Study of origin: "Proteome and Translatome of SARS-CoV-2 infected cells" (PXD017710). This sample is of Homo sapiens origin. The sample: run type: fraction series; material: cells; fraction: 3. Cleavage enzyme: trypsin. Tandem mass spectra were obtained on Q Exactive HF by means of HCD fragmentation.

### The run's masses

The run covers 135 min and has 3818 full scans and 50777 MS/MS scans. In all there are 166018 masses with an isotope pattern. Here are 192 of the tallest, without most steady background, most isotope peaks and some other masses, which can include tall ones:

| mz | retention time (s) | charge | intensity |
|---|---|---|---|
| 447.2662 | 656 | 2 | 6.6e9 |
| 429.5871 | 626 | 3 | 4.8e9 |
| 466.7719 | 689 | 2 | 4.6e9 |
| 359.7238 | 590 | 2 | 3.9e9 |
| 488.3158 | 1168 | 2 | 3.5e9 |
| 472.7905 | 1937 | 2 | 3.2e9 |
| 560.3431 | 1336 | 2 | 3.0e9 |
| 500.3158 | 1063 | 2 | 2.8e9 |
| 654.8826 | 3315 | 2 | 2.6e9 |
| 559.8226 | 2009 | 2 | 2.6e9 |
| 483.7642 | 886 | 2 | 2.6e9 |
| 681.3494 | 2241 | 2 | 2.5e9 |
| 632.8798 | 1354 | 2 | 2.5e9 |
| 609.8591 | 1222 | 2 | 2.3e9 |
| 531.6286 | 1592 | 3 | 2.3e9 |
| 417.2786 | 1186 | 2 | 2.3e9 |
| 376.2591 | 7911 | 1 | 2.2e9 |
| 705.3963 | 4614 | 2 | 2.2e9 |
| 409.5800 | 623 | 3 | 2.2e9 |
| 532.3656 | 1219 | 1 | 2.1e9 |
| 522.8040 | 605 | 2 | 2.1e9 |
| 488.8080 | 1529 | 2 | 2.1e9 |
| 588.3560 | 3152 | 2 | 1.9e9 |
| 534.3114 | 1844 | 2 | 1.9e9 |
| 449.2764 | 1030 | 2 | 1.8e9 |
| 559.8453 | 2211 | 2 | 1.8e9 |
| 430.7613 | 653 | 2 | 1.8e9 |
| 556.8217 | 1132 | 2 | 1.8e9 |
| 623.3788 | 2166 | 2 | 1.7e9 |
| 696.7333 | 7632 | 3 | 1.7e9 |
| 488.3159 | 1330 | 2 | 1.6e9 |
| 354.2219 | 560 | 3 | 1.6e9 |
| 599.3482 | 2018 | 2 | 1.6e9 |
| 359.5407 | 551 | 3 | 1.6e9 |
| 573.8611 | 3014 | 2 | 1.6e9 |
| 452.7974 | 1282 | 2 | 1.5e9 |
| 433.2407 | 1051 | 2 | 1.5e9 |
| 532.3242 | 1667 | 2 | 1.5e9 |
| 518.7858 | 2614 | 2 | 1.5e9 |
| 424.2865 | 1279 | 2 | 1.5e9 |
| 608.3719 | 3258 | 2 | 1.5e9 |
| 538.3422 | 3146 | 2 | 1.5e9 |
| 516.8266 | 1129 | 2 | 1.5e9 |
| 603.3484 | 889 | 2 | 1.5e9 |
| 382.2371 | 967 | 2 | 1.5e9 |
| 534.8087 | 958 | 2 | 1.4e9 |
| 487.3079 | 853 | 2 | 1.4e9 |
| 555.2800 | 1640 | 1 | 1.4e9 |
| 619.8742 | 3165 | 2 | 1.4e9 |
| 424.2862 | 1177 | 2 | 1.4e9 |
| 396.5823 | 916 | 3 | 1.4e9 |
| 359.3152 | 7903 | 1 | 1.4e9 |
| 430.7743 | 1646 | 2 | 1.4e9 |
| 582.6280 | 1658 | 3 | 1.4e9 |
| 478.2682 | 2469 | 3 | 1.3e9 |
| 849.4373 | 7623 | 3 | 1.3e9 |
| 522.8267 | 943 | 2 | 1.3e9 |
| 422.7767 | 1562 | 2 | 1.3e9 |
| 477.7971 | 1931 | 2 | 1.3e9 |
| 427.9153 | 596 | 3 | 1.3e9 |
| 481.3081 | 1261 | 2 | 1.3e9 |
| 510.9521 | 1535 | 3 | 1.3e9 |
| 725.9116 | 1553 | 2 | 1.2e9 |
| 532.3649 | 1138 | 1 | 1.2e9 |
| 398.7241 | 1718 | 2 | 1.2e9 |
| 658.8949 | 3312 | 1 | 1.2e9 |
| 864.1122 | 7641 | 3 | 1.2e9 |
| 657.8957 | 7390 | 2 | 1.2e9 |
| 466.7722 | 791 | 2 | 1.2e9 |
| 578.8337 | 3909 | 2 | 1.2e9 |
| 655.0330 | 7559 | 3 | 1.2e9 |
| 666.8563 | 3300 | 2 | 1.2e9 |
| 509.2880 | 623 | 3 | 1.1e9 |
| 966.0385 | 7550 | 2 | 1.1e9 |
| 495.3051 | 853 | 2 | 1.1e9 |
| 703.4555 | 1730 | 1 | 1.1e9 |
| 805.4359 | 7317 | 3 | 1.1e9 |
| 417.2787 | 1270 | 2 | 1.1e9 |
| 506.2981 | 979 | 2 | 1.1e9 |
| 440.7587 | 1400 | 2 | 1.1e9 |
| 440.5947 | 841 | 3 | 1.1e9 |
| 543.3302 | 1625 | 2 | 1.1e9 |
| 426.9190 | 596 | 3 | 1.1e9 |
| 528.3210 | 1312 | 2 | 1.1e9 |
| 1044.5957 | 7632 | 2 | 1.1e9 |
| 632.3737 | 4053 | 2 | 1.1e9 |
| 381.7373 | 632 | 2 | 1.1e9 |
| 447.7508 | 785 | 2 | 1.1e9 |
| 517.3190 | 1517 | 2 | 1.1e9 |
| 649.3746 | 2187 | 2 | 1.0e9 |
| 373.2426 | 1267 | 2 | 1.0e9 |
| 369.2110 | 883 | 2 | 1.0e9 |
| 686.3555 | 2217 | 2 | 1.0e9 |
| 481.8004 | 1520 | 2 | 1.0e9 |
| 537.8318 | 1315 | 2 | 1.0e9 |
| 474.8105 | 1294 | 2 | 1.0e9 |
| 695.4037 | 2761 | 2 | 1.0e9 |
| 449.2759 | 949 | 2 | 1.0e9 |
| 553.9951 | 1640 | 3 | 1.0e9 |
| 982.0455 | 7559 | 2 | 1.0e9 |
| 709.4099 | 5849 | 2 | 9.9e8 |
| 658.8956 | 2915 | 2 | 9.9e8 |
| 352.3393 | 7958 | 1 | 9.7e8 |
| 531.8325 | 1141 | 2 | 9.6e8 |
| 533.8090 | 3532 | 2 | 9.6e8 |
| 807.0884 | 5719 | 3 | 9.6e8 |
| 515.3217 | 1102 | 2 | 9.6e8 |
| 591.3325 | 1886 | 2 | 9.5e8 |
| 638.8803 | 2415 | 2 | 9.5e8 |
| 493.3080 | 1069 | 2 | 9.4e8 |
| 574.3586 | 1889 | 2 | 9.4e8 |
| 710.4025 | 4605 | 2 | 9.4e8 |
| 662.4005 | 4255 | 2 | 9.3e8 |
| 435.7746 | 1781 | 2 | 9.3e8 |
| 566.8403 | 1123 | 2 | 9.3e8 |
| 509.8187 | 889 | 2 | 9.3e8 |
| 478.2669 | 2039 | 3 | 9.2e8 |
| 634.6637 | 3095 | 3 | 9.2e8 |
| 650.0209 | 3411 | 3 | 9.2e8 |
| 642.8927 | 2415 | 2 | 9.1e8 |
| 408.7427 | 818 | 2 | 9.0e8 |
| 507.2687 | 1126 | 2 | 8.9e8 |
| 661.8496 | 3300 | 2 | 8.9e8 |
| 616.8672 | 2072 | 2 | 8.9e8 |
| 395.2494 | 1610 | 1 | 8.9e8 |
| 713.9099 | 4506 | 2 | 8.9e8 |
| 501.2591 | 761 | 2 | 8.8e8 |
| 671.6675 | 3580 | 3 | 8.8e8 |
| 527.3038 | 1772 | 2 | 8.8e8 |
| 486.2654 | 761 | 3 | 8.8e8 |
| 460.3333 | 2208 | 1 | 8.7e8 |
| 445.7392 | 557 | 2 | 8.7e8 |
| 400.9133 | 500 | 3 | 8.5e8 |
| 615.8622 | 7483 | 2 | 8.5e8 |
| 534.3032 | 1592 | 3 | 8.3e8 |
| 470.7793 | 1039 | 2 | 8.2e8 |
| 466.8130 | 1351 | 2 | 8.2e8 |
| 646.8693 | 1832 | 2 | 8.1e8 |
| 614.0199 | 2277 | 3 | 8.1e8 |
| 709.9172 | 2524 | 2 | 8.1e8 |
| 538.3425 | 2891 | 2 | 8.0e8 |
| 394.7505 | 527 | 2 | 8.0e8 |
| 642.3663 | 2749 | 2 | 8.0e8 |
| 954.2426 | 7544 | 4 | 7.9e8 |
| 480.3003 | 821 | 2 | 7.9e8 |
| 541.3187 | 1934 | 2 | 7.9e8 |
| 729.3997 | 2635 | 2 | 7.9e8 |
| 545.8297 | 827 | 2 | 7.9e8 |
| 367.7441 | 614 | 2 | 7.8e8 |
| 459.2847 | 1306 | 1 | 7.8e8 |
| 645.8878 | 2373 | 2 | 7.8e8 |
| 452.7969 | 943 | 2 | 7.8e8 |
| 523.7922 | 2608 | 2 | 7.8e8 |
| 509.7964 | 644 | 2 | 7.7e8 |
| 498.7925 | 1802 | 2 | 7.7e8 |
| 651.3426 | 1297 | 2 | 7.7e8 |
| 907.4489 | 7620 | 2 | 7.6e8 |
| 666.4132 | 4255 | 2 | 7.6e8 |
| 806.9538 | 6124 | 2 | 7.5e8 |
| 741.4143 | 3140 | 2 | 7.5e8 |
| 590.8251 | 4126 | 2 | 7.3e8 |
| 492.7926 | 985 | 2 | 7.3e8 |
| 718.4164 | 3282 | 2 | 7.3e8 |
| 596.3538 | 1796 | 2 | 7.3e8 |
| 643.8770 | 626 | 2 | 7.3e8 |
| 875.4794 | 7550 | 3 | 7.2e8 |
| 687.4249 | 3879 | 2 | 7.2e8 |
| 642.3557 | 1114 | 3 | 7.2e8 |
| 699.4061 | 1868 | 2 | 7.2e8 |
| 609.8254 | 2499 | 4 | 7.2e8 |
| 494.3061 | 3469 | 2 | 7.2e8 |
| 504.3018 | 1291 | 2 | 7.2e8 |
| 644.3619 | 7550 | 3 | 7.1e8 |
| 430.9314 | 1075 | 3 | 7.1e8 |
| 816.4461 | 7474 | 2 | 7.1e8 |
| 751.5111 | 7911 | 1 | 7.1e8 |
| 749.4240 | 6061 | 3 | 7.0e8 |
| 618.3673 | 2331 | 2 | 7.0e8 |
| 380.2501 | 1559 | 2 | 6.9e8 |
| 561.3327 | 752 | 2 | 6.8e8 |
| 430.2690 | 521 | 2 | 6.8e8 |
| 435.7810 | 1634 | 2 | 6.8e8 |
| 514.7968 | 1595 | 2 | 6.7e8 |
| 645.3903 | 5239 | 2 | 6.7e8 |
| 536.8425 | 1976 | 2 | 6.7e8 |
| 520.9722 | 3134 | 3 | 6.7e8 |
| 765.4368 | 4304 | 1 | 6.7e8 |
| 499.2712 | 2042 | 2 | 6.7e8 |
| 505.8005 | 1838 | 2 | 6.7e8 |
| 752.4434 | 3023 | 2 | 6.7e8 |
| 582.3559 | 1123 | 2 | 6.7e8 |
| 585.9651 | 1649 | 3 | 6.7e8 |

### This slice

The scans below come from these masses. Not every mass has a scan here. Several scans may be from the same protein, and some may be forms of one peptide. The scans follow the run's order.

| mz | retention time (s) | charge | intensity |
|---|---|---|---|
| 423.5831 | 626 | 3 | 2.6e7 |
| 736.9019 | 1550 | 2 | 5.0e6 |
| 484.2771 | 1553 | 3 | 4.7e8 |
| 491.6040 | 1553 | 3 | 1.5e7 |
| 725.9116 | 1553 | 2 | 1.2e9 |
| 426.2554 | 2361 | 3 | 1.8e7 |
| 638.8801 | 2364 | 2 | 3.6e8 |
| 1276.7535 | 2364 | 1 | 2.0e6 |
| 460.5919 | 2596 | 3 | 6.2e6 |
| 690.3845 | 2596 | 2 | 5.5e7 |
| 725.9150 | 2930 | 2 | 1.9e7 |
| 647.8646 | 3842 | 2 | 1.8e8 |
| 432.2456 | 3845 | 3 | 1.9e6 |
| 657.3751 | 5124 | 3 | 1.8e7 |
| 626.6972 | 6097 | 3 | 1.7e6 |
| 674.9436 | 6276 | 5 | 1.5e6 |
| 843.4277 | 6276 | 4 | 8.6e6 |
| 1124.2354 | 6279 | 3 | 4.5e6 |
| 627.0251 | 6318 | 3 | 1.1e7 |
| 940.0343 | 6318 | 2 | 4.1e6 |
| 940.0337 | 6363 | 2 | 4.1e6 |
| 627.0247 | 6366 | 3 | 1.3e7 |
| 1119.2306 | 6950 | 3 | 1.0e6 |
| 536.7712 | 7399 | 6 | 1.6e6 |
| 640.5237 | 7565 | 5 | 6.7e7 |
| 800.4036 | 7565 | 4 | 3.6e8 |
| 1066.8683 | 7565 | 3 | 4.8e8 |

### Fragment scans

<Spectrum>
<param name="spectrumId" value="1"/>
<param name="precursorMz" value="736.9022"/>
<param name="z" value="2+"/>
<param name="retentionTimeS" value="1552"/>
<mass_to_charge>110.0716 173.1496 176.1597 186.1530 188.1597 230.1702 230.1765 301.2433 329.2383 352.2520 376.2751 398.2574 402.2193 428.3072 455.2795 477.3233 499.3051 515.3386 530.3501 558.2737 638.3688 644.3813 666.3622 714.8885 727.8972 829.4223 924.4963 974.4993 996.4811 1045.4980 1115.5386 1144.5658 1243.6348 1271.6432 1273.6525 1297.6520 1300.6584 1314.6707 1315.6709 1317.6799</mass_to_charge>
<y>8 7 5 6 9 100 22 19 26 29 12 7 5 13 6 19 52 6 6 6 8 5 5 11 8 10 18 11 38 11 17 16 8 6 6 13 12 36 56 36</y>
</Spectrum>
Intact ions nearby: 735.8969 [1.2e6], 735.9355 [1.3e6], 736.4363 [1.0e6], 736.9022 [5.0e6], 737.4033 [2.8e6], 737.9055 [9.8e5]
Top hit: (+229.16)-VVSETNDTK(+229.16) and a sodium ion in place of a proton (+21.982 Da), position not fixed by the fragments, very likely, 90%
Identified fragments: tag ion 230.1702; a1 301.2433; b1 329.2383; y1 376.2751; b2 428.3072; y2 477.3233; b3 515.3386; b4 644.3813; prec-H2O 2+ 727.8972; y5 829.4223; b7 996.4811; y7 1045.4980; y8 1144.5658

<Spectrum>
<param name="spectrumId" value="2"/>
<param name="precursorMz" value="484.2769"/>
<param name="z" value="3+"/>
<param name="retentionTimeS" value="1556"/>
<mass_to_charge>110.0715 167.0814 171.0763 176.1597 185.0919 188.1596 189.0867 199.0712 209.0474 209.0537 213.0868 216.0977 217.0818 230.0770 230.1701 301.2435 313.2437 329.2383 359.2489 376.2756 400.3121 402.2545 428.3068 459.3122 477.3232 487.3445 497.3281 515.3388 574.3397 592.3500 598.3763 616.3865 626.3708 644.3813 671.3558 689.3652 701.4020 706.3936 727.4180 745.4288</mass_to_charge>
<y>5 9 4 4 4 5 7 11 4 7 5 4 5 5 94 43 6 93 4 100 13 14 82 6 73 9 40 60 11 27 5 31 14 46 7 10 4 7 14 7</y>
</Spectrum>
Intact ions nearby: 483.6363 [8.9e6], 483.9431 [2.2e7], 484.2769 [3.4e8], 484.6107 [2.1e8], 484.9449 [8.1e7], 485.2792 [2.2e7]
Relative to scan 1, this peptide measures about 21.98 Da lighter. Shared peaks include that scan's b1, b2, b3, b4, y1 and y2.
Top hit: (+229.16)-VVSETNDTK(+229.16), near certain, 99%
Identified fragments: int. SE-CO 189.0867; int. SE-H2O 199.0712; int. TN 216.0977; int. SE 217.0818; int. ND 230.0770; tag ion 230.1701; a1 301.2435; b1 329.2383; y1-NH3 359.2489; y1 376.2756; a2 400.3121; b2 428.3068; y2-H2O 459.3122; y2 477.3232; a3 487.3445; b3-H2O 497.3281; b3 515.3388; y3-H2O 574.3397; y3 592.3500; a4 616.3865; b4-H2O 626.3708; b4 644.3813; y4-NH3 689.3652; y4 706.3936; b5-H2O 727.4180; b5 745.4288

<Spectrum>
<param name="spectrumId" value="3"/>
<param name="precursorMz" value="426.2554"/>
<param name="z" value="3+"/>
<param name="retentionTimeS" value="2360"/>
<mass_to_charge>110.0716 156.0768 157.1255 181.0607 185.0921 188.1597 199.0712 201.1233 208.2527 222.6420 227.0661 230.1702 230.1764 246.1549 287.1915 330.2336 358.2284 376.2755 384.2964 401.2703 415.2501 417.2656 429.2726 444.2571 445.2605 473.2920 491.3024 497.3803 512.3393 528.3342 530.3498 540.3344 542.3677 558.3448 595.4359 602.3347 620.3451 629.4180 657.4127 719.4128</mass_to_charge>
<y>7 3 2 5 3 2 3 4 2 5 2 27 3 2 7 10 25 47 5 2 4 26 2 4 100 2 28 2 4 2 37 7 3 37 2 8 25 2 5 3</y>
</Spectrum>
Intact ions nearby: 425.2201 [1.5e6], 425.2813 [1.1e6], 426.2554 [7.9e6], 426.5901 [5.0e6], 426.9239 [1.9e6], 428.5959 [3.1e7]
Top hit: (+229.16)-GASIVEDK(+229.16), near certain, 99%
Identified fragments: int. SI 201.1233; tag ion 230.1702; y2 2+ 246.1549; b1 287.1915; a2 330.2336; b2 358.2284; y1 376.2755; a3 417.2656; b3 445.2605; y2-H2O 473.2920; y2 491.3024; a4 530.3498; b4-H2O 540.3344; b4 558.3448; y3-H2O 602.3347; y3 620.3451; a5 629.4180; b5 657.4127; y4 719.4128

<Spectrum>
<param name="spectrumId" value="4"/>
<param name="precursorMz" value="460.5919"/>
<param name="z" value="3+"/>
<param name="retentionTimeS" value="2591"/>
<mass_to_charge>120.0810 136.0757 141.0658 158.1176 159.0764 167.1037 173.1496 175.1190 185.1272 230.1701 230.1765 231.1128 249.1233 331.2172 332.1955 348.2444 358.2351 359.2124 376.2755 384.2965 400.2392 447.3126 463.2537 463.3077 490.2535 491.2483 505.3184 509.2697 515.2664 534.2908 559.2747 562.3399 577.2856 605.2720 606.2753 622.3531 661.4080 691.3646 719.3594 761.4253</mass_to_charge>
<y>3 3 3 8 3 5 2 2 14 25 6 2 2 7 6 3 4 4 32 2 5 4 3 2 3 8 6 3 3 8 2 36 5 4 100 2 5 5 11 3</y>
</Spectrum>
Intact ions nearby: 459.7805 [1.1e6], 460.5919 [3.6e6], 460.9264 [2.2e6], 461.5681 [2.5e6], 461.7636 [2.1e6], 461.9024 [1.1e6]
Top hit: (+229.16)-TC(+57.02)DLVGEK(+229.16), near certain, 99%
Identified fragments: tag ion 230.1701; b1 331.2172; y1 376.2755; a2 463.2537; b2 491.2483; y2 505.3184; y3 562.3399; b3 606.2753; y4 661.4080; a4 691.3646; b4 719.3594

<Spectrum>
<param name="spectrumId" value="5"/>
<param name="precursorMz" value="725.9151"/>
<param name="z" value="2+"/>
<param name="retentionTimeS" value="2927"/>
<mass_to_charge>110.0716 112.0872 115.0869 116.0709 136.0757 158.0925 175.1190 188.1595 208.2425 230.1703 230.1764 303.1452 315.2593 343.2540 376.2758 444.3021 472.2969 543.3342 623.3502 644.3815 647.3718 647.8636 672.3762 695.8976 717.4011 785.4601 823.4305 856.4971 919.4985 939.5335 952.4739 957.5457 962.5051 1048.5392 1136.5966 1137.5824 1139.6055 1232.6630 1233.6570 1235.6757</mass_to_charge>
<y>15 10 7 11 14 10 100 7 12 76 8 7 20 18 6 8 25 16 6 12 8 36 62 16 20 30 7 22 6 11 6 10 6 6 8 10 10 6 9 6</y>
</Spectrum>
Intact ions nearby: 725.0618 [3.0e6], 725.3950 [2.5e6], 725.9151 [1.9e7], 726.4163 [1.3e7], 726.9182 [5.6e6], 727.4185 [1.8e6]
Top hit: (+229.16)-LEAEIATYRR, near certain, 99%
Identified fragments: Imm-R-NH3 112.0872; Imm-Y 136.0757; y1-NH3 158.0925; y1 175.1190; tag ion 230.1703; a1 315.2593; b1 343.2540; a2 444.3021; b2 472.2969; b3 543.3342; a4 644.3815; b4 672.3762; prec-NH3 2+ 717.4011; b5 785.4601; b6 856.4971; b7-H2O 939.5335; b7 957.5457; y8-NH3 962.5051

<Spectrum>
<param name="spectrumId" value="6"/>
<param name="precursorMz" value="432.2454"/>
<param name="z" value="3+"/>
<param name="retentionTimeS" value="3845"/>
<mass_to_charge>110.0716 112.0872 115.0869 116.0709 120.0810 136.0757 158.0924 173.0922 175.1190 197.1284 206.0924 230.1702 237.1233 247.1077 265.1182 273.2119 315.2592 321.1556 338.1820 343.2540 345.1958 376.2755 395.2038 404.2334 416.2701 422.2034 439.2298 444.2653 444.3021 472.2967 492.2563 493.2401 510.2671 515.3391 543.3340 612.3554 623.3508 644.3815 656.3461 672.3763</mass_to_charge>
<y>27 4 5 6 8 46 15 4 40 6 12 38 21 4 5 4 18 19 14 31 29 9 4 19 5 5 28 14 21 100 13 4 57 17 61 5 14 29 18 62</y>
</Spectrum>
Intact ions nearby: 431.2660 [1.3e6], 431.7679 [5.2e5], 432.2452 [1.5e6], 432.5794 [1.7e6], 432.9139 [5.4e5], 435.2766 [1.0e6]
Compared with scan 5, this peptide measures about 156.10 Da lighter. Recurring here: scan 5's b1, b2, b3, b4 and y1.
Top hit: (+229.16)-LEAEIATYR, near certain, 99%
Identified fragments: Imm-R-NH3 112.0872; Imm-Y 136.0757; y1-NH3 158.0924; int. AT 173.0922; y1 175.1190; tag ion 230.1702; int. TY-CO 237.1233; int. TY-H2O 247.1077; int. TY 265.1182; a1 315.2592; y2-NH3 321.1556; y2 338.1820; b1 343.2540; y3-NH3 422.2034; y3 439.2298; a2 444.3021; b2 472.2967; y4-H2O 492.2563; y4-NH3 493.2401; y4 510.2671; a3 515.3391; b3 543.3340; y5 623.3508; a4 644.3815; b4 672.3763

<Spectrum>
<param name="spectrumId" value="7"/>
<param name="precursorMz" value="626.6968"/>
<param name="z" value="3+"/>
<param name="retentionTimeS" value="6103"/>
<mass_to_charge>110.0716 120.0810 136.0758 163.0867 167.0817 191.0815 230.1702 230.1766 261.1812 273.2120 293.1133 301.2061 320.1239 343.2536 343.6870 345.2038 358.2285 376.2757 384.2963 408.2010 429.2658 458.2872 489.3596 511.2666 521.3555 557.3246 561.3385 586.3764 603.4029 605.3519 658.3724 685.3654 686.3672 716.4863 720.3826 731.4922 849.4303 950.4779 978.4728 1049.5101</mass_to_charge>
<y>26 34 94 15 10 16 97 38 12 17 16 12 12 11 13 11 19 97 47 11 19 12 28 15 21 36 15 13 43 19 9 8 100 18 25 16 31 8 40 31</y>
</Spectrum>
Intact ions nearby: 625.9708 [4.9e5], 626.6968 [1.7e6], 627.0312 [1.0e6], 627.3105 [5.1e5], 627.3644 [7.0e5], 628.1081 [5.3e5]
Top hit: (+229.16)-QAQEYEALLNIK(+229.16), near certain, 99%
Identified fragments: Imm-Y 136.0758; tag ion 230.1702; int. EY 293.1133; b1 358.2285; y1 376.2757; b2 429.2658; y2 489.3596; b3 557.3246; y3-NH3 586.3764; y3 603.4029; a4 658.3724; b4 686.3672; y4 716.4863; b5 849.4303; a6 950.4779; b6 978.4728; b7 1049.5101

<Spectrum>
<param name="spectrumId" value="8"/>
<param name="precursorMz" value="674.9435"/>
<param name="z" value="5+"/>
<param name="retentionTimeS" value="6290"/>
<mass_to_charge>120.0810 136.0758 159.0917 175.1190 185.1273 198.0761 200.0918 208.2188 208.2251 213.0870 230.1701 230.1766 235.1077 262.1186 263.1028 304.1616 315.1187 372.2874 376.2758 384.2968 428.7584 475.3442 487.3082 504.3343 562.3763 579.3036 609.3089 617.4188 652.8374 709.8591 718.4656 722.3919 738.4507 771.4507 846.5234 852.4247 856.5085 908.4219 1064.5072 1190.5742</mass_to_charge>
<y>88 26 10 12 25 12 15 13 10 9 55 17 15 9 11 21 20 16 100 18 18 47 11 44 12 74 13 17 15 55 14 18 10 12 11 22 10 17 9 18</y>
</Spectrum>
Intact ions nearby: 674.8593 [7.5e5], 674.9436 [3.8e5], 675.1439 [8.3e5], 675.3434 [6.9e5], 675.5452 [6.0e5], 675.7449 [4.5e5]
Top hit: (+229.16)-RLLEDGEDFNLGDALDSSNSM(+15.99)QTIQK(+229.16), very likely, 90%
Identified fragments: Imm-F 120.0810; int. AL 185.1273; tag ion 230.1701; int. DF-CO 235.1077; int. FN 262.1186; int. DF 263.1028; y1 376.2758; b5 2+ 428.7584; y2-NH3 487.3082; y2 504.3343; b8 2+ 579.3036; y3 617.4188; b9 2+ 652.8374; b10 2+ 709.8591; y4 718.4656; y5 846.5234; b13 2+ 852.4247; b5 856.5085

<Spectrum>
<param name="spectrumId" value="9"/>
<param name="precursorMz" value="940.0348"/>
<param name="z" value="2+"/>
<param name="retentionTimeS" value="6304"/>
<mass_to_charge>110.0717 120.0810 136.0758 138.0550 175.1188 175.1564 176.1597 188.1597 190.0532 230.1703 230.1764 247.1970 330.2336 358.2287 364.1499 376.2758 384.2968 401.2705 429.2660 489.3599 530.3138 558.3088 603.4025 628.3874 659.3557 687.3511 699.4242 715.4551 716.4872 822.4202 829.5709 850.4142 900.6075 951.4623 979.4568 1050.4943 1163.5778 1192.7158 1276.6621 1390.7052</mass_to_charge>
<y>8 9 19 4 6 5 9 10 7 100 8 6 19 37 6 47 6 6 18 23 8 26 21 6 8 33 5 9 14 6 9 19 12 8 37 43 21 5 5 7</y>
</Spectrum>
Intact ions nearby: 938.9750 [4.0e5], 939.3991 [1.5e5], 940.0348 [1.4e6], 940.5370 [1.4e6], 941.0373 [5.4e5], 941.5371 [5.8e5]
Against scan 7, the neutral mass is about 0.99 Da heavier. The peaks in common include scan 7's b1, b2, y1, y2, y3 and y4. Moved by the same mass: scan 7's b3 to 558.3088, b4 to 687.3511, b5 to 850.4142, b6 to 979.4568, b7 to 1050.4943.
Top hit: (+229.16)-QAQ(+0.98)EYEALLNIK(+229.16), near certain, 99%
Identified fragments: Imm-Y 136.0758; tag ion 230.1703; a1 330.2336; b1 358.2287; int. YEA 364.1499; y1 376.2758; a2 401.2705; b2 429.2660; y2 489.3599; a3 530.3138; b3 558.3088; y3 603.4025; a4 659.3557; b4 687.3511; y4 716.4872; a5 822.4202; y5 829.5709; b5 850.4142; y6 900.6075; a6 951.4623; b6 979.4568; b7 1050.4943; b8 1163.5778; y8 1192.7158; b9 1276.6621; b10 1390.7052

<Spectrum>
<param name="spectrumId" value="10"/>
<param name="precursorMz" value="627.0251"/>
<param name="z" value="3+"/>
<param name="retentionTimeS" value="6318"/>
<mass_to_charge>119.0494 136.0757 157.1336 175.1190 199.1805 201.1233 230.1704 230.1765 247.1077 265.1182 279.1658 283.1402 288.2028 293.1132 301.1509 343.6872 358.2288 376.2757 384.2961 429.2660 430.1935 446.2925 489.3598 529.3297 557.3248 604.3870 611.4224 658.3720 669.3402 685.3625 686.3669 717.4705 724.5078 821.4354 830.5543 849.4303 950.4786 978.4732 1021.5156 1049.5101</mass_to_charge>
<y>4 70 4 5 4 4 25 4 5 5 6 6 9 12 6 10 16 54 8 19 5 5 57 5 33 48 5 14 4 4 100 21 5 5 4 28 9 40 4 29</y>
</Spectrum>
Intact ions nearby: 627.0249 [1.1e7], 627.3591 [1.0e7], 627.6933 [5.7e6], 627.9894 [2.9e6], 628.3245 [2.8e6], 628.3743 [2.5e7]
The same neutral mass as scan 9, at another charge and at about the same time. A modification may sit on another residue here, which would move the fragments between the two sites. The peaks in common include that scan's b1, b2, y1 and y2.
Top hit: (+229.16)-QAQEYEALLN(+0.98)IK(+229.16), near certain, 99%
Identified fragments: Imm-Y 136.0757; tag ion 230.1704; int. EY-CO 265.1182; int. EY 293.1132; b1 358.2288; y1 376.2757; b2 429.2660; y2 489.3598; a3 529.3297; b3 557.3248; y3 604.3870; a4 658.3720; b4-NH3 669.3402; b4 686.3669; y4 717.4705; a5 821.4354; y5 830.5543; b5 849.4303; a6 950.4786; b6 978.4732; a7 1021.5156; b7 1049.5101

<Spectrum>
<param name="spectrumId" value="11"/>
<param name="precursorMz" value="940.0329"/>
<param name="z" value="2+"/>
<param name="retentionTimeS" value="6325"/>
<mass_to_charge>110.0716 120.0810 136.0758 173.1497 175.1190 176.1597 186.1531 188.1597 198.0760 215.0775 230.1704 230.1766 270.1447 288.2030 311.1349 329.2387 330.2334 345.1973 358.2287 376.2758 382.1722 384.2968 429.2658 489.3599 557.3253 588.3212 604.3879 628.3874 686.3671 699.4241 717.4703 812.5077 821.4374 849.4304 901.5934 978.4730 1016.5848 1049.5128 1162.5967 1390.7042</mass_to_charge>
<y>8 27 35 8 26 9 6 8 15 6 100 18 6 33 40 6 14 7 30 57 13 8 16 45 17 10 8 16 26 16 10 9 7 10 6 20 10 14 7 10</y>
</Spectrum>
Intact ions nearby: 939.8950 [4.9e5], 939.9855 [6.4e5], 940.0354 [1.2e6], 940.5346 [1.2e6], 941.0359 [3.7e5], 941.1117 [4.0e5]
Same neutral mass as scan 10, at another charge and at about the same time. Recurring here: scan 10's b4, b5, b6, b7, y1, y2, y3 and y4.
Top hit: (+229.16)-QAQEYEALLN(+0.98)IK(+229.16), near certain, 99%
Identified fragments: Imm-Y 136.0758; tag ion 230.1704; a1 330.2334; b1 358.2287; y1 376.2758; b2 429.2658; y2 489.3599; b3 557.3253; y3 604.3879; b4 686.3671; y4 717.4703; a5 821.4374; b5 849.4304; y6 901.5934; b6 978.4730; b7 1049.5128; b8 1162.5967; b10 1390.7042

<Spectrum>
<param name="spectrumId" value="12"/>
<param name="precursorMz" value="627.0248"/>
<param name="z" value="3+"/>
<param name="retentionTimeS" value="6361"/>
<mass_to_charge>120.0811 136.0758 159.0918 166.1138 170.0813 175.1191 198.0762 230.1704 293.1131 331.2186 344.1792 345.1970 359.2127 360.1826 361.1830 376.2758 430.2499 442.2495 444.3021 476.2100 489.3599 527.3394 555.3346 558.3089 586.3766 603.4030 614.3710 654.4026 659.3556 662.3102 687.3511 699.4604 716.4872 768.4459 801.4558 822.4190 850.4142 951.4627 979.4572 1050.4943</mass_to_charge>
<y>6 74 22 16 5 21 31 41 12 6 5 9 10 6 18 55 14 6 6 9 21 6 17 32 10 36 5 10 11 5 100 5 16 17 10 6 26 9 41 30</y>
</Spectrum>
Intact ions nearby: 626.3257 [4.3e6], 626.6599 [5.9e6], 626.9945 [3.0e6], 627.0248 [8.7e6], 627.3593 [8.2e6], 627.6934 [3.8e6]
The same neutral mass as scan 9, at another charge. A modification may sit on another residue here, which would move the fragments between the two sites. Shared peaks include scan 9's b4, b5, b6, b7, y1, y2, y3 and y4.
Top hit: (+229.16)-Q(+0.98)AQEYEALLNIK(+229.16), near certain, 99%
Identified fragments: Imm-Y 136.0758; tag ion 230.1704; int. EY 293.1131; a1 331.2186; b1 359.2127; y1 376.2758; b2 430.2499; y2 489.3599; b3 558.3089; y3-NH3 586.3766; y3 603.4030; a4 659.3556; b4 687.3511; y4-NH3 699.4604; y4 716.4872; a5 822.4190; b5 850.4142; a6 951.4627; b6 979.4572; b7 1050.4943

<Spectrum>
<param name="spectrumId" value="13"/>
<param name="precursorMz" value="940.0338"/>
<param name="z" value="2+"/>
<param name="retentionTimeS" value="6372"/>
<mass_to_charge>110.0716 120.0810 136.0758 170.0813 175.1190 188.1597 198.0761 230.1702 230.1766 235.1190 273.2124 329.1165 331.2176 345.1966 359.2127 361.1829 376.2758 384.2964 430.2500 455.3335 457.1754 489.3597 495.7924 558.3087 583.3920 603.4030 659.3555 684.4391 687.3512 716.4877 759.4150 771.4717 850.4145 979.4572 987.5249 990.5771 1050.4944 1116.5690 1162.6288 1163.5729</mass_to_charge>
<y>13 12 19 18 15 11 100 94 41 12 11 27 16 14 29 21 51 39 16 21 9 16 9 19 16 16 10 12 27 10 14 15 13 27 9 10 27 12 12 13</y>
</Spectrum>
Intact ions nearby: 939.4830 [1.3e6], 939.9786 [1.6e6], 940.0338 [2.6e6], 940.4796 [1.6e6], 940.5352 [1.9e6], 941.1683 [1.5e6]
The same neutral mass as scan 12, in a different charge state and at about the same time. Shared peaks include scan 12's b4, b5, b6, b7, y1, y2, y3 and y4.
Top hit: (+229.16)-Q(+0.98)AQEYEALLNIK(+229.16), near certain, 99%
Identified fragments: Imm-Y 136.0758; tag ion 230.1702; a1 331.2176; b1 359.2127; y1 376.2758; b2 430.2500; y2 489.3597; b3 558.3087; y3 603.4030; a4 659.3555; b4 687.3512; y4 716.4877; b5 850.4145; b6 979.4572; b7 1050.4944; b8 1163.5729

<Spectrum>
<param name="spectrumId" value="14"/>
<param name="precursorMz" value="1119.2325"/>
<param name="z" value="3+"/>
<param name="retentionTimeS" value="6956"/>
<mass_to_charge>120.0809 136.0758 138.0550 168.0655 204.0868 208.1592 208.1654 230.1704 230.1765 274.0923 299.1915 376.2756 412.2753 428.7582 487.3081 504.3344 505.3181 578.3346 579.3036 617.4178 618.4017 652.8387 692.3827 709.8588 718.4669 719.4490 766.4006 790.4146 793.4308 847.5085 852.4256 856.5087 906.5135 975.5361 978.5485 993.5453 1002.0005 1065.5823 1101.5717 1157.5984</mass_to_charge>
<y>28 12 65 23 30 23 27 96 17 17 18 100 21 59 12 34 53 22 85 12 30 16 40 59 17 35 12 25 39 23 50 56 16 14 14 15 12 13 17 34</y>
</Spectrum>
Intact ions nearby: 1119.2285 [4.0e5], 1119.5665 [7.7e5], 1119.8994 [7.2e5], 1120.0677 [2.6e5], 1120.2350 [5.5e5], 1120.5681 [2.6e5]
Against scan 8, the neutral mass is about 15.01 Da lighter. The peaks in common include that scan's b5, b5 2+, b8 2+, b9 2+, b10 2+, b13 2+ and y1.
Top hit: (+229.16)-RLLEDGEDFNLGDALDSSNSMQTIQ(+0.98)K(+229.16), very likely, 85%; alternatively (+229.16)-RLLEDGEDFNLGDALDSSNSMQ(+0.98)TIQK(+229.16), long shot, 15%
The doubt is over which residue is modified.
Identified fragments (best match): Imm-F 120.0809; tag ion 230.1704; y1 376.2756; b5 2+ 428.7582; y2-H2O 487.3081; y2 505.3181; b8 2+ 579.3036; y3 618.4017; b9 2+ 652.8387; b10 2+ 709.8588; y4 719.4490; b11 2+ 766.4006; y5 847.5085; b13 2+ 852.4256; b5 856.5087; y6 978.5485; b16 2+ 1002.0005; y7 1065.5823; b8 1157.5984

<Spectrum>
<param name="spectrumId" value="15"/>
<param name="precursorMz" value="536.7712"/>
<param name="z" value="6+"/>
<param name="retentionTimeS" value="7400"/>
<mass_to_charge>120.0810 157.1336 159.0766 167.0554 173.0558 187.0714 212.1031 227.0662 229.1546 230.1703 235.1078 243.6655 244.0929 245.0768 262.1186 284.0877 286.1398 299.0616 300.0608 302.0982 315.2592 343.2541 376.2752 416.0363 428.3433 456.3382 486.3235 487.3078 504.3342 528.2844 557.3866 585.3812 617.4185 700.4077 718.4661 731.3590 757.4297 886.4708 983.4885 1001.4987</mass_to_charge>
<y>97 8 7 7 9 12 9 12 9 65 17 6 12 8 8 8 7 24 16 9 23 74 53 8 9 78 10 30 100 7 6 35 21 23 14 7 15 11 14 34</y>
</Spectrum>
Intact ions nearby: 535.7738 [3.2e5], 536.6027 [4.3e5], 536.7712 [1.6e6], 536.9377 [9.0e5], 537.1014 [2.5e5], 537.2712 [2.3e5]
Top hit: (+229.16)-LLEDGEDFNLGDALDSSNSM(+15.99)QTIQK(+229.16) at M+1, very likely, 90%
Identified fragments: Imm-F 120.0810; int. GE-CO 159.0766; int. DG 173.0558; int. GE 187.0714; int. ED-H2O 227.0662; tag ion 230.1703; int. GDA 244.0929; int. ED 245.0768; int. FN 262.1186; int. EDG-H2O 284.0877; int. LGD 286.1398; int. EDG 302.0982; a1 315.2592; b1 343.2541; y1 376.2752; a2 428.3433; b2 456.3382; y2-H2O 486.3235; y2-NH3 487.3078; y2 504.3342; a3 557.3866; b3 585.3812; y3 617.4185; b4 700.4077; y4 718.4661; b5 757.4297; b6 886.4708; b7-H2O 983.4885; b7 1001.4987

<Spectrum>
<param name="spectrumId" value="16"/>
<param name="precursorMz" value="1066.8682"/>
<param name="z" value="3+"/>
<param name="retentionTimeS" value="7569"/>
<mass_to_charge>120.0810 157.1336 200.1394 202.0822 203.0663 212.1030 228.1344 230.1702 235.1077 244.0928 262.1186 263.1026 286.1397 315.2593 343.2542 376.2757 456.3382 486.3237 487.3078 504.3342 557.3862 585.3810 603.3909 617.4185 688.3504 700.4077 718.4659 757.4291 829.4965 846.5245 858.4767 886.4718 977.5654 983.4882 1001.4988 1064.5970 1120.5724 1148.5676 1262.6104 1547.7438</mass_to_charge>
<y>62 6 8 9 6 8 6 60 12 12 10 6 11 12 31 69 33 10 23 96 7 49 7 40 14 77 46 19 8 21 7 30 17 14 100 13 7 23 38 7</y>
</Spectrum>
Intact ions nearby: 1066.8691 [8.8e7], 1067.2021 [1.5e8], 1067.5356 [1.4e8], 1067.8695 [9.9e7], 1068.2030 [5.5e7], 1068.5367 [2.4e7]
Against scan 8, this peptide measures about 172.10 Da lighter. Shared peaks include that scan's y1, y2, y3, y4 and y5.
Top hit: (+229.16)-LLEDGEDFNLGDALDSSNSMQTIQK(+229.16), near certain, 99%
Identified fragments: Imm-F 120.0810; int. NL-CO 200.1394; int. SN 202.0822; int. DS 203.0663; int. NL 228.1344; tag ion 230.1702; int. DF-CO 235.1077; int. GDA 244.0928; int. FN 262.1186; int. DF 263.1026; int. LGD 286.1397; a1 315.2593; b1 343.2542; y1 376.2757; b2 456.3382; y2-H2O 486.3237; y2-NH3 487.3078; y2 504.3342; a3 557.3862; b3 585.3810; y3 617.4185; b4 700.4077; y4 718.4659; b5 757.4291; y5-NH3 829.4965; y5 846.5245; a6 858.4767; b6 886.4718; y6 977.5654; b7-H2O 983.4882; b7 1001.4988; y7 1064.5970; a8 1120.5724; b8 1148.5676; b9 1262.6104; b12 1547.7438

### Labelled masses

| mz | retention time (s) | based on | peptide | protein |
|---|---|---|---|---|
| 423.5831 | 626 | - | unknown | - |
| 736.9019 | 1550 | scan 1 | (+229.16)-VVSETNDTK(+229.16) + a sodium ion in place of a proton (+21.982 Da) (site open) | KRT18 (or a close relative) |
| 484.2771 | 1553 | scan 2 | (+229.16)-VVSETNDTK(+229.16) | KRT18 (or a close relative) |
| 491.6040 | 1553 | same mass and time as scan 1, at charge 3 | (+229.16)-VVSETNDTK(+229.16) with a sodium ion in place of a proton (+21.982 Da) (unlocalised) | KRT18 (or a close relative) |
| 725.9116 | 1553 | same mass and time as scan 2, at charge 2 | (+229.16)-VVSETNDTK(+229.16) | KRT18 (or a close relative) |
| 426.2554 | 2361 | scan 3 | (+229.16)-GASIVEDK(+229.16) | GLUD1 (or a close relative) |
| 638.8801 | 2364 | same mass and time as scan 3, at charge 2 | (+229.16)-GASIVEDK(+229.16) | GLUD1 (or a close relative) |
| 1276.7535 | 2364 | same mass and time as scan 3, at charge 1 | (+229.16)-GASIVEDK(+229.16) | GLUD1 (or a close relative) |
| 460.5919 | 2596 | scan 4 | (+229.16)-TC(+57.02)DLVGEK(+229.16) | M6PR |
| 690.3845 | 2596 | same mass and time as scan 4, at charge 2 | (+229.16)-TC(+57.02)DLVGEK(+229.16) | M6PR |
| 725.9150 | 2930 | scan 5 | (+229.16)-LEAEIATYRR | KRT18 (or a close relative) |
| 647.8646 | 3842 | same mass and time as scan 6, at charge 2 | (+229.16)-LEAEIATYR | KRT18 (or a close relative) |
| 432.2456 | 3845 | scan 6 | (+229.16)-LEAEIATYR | KRT18 (or a close relative) |
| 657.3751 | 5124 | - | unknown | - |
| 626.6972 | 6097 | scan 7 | (+229.16)-QAQEYEALLNIK(+229.16) | KRT18 (or a close relative) |
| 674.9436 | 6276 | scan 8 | (+229.16)-RLLEDGEDFNLGDALDSSNSM(+15.99)QTIQK(+229.16) | KRT18 (or a close relative) |
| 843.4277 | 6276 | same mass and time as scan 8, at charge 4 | (+229.16)-RLLEDGEDFNLGDALDSSNSM(+15.99)QTIQK(+229.16) | KRT18 (or a close relative) |
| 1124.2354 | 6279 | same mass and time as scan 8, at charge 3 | (+229.16)-RLLEDGEDFNLGDALDSSNSM(+15.99)QTIQK(+229.16) | KRT18 (or a close relative) |
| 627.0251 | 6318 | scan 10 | (+229.16)-QAQEYEALLN(+0.98)IK(+229.16) | KRT18 (or a close relative) |
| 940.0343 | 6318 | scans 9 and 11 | (+229.16)-QAQEYEALLN(+0.98)IK(+229.16) | KRT18 (or a close relative) |
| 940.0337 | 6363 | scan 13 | (+229.16)-Q(+0.98)AQEYEALLNIK(+229.16) | KRT18 (or a close relative) |
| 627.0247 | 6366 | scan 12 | (+229.16)-Q(+0.98)AQEYEALLNIK(+229.16) | KRT18 (or a close relative) |
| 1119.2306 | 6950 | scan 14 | (+229.16)-RLLEDGEDFNLGDALDSSNSMQTIQ(+0.98)K(+229.16) (site uncertain) | KRT18 (or a close relative) |
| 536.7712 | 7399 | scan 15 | (+229.16)-LLEDGEDFNLGDALDSSNSM(+15.99)QTIQK(+229.16) at M+1 | KRT18 (or a close relative) |
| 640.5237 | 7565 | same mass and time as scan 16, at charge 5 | (+229.16)-LLEDGEDFNLGDALDSSNSMQTIQK(+229.16) | KRT18 (or a close relative) |
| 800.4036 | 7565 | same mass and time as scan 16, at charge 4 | (+229.16)-LLEDGEDFNLGDALDSSNSMQTIQK(+229.16) | KRT18 (or a close relative) |
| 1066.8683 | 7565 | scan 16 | (+229.16)-LLEDGEDFNLGDALDSSNSMQTIQK(+229.16) | KRT18 (or a close relative) |

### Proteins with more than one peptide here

- Scans 1, 2, 5, 6, 7, 8, 9, 10, 11, 12, 13, 14, 15 and 16: 6 peptides of Keratin, type I cytoskeletal 18 (KRT18, P05783). These scans cover residues 359-370, 373-407 and 418-426 of its 430 residues.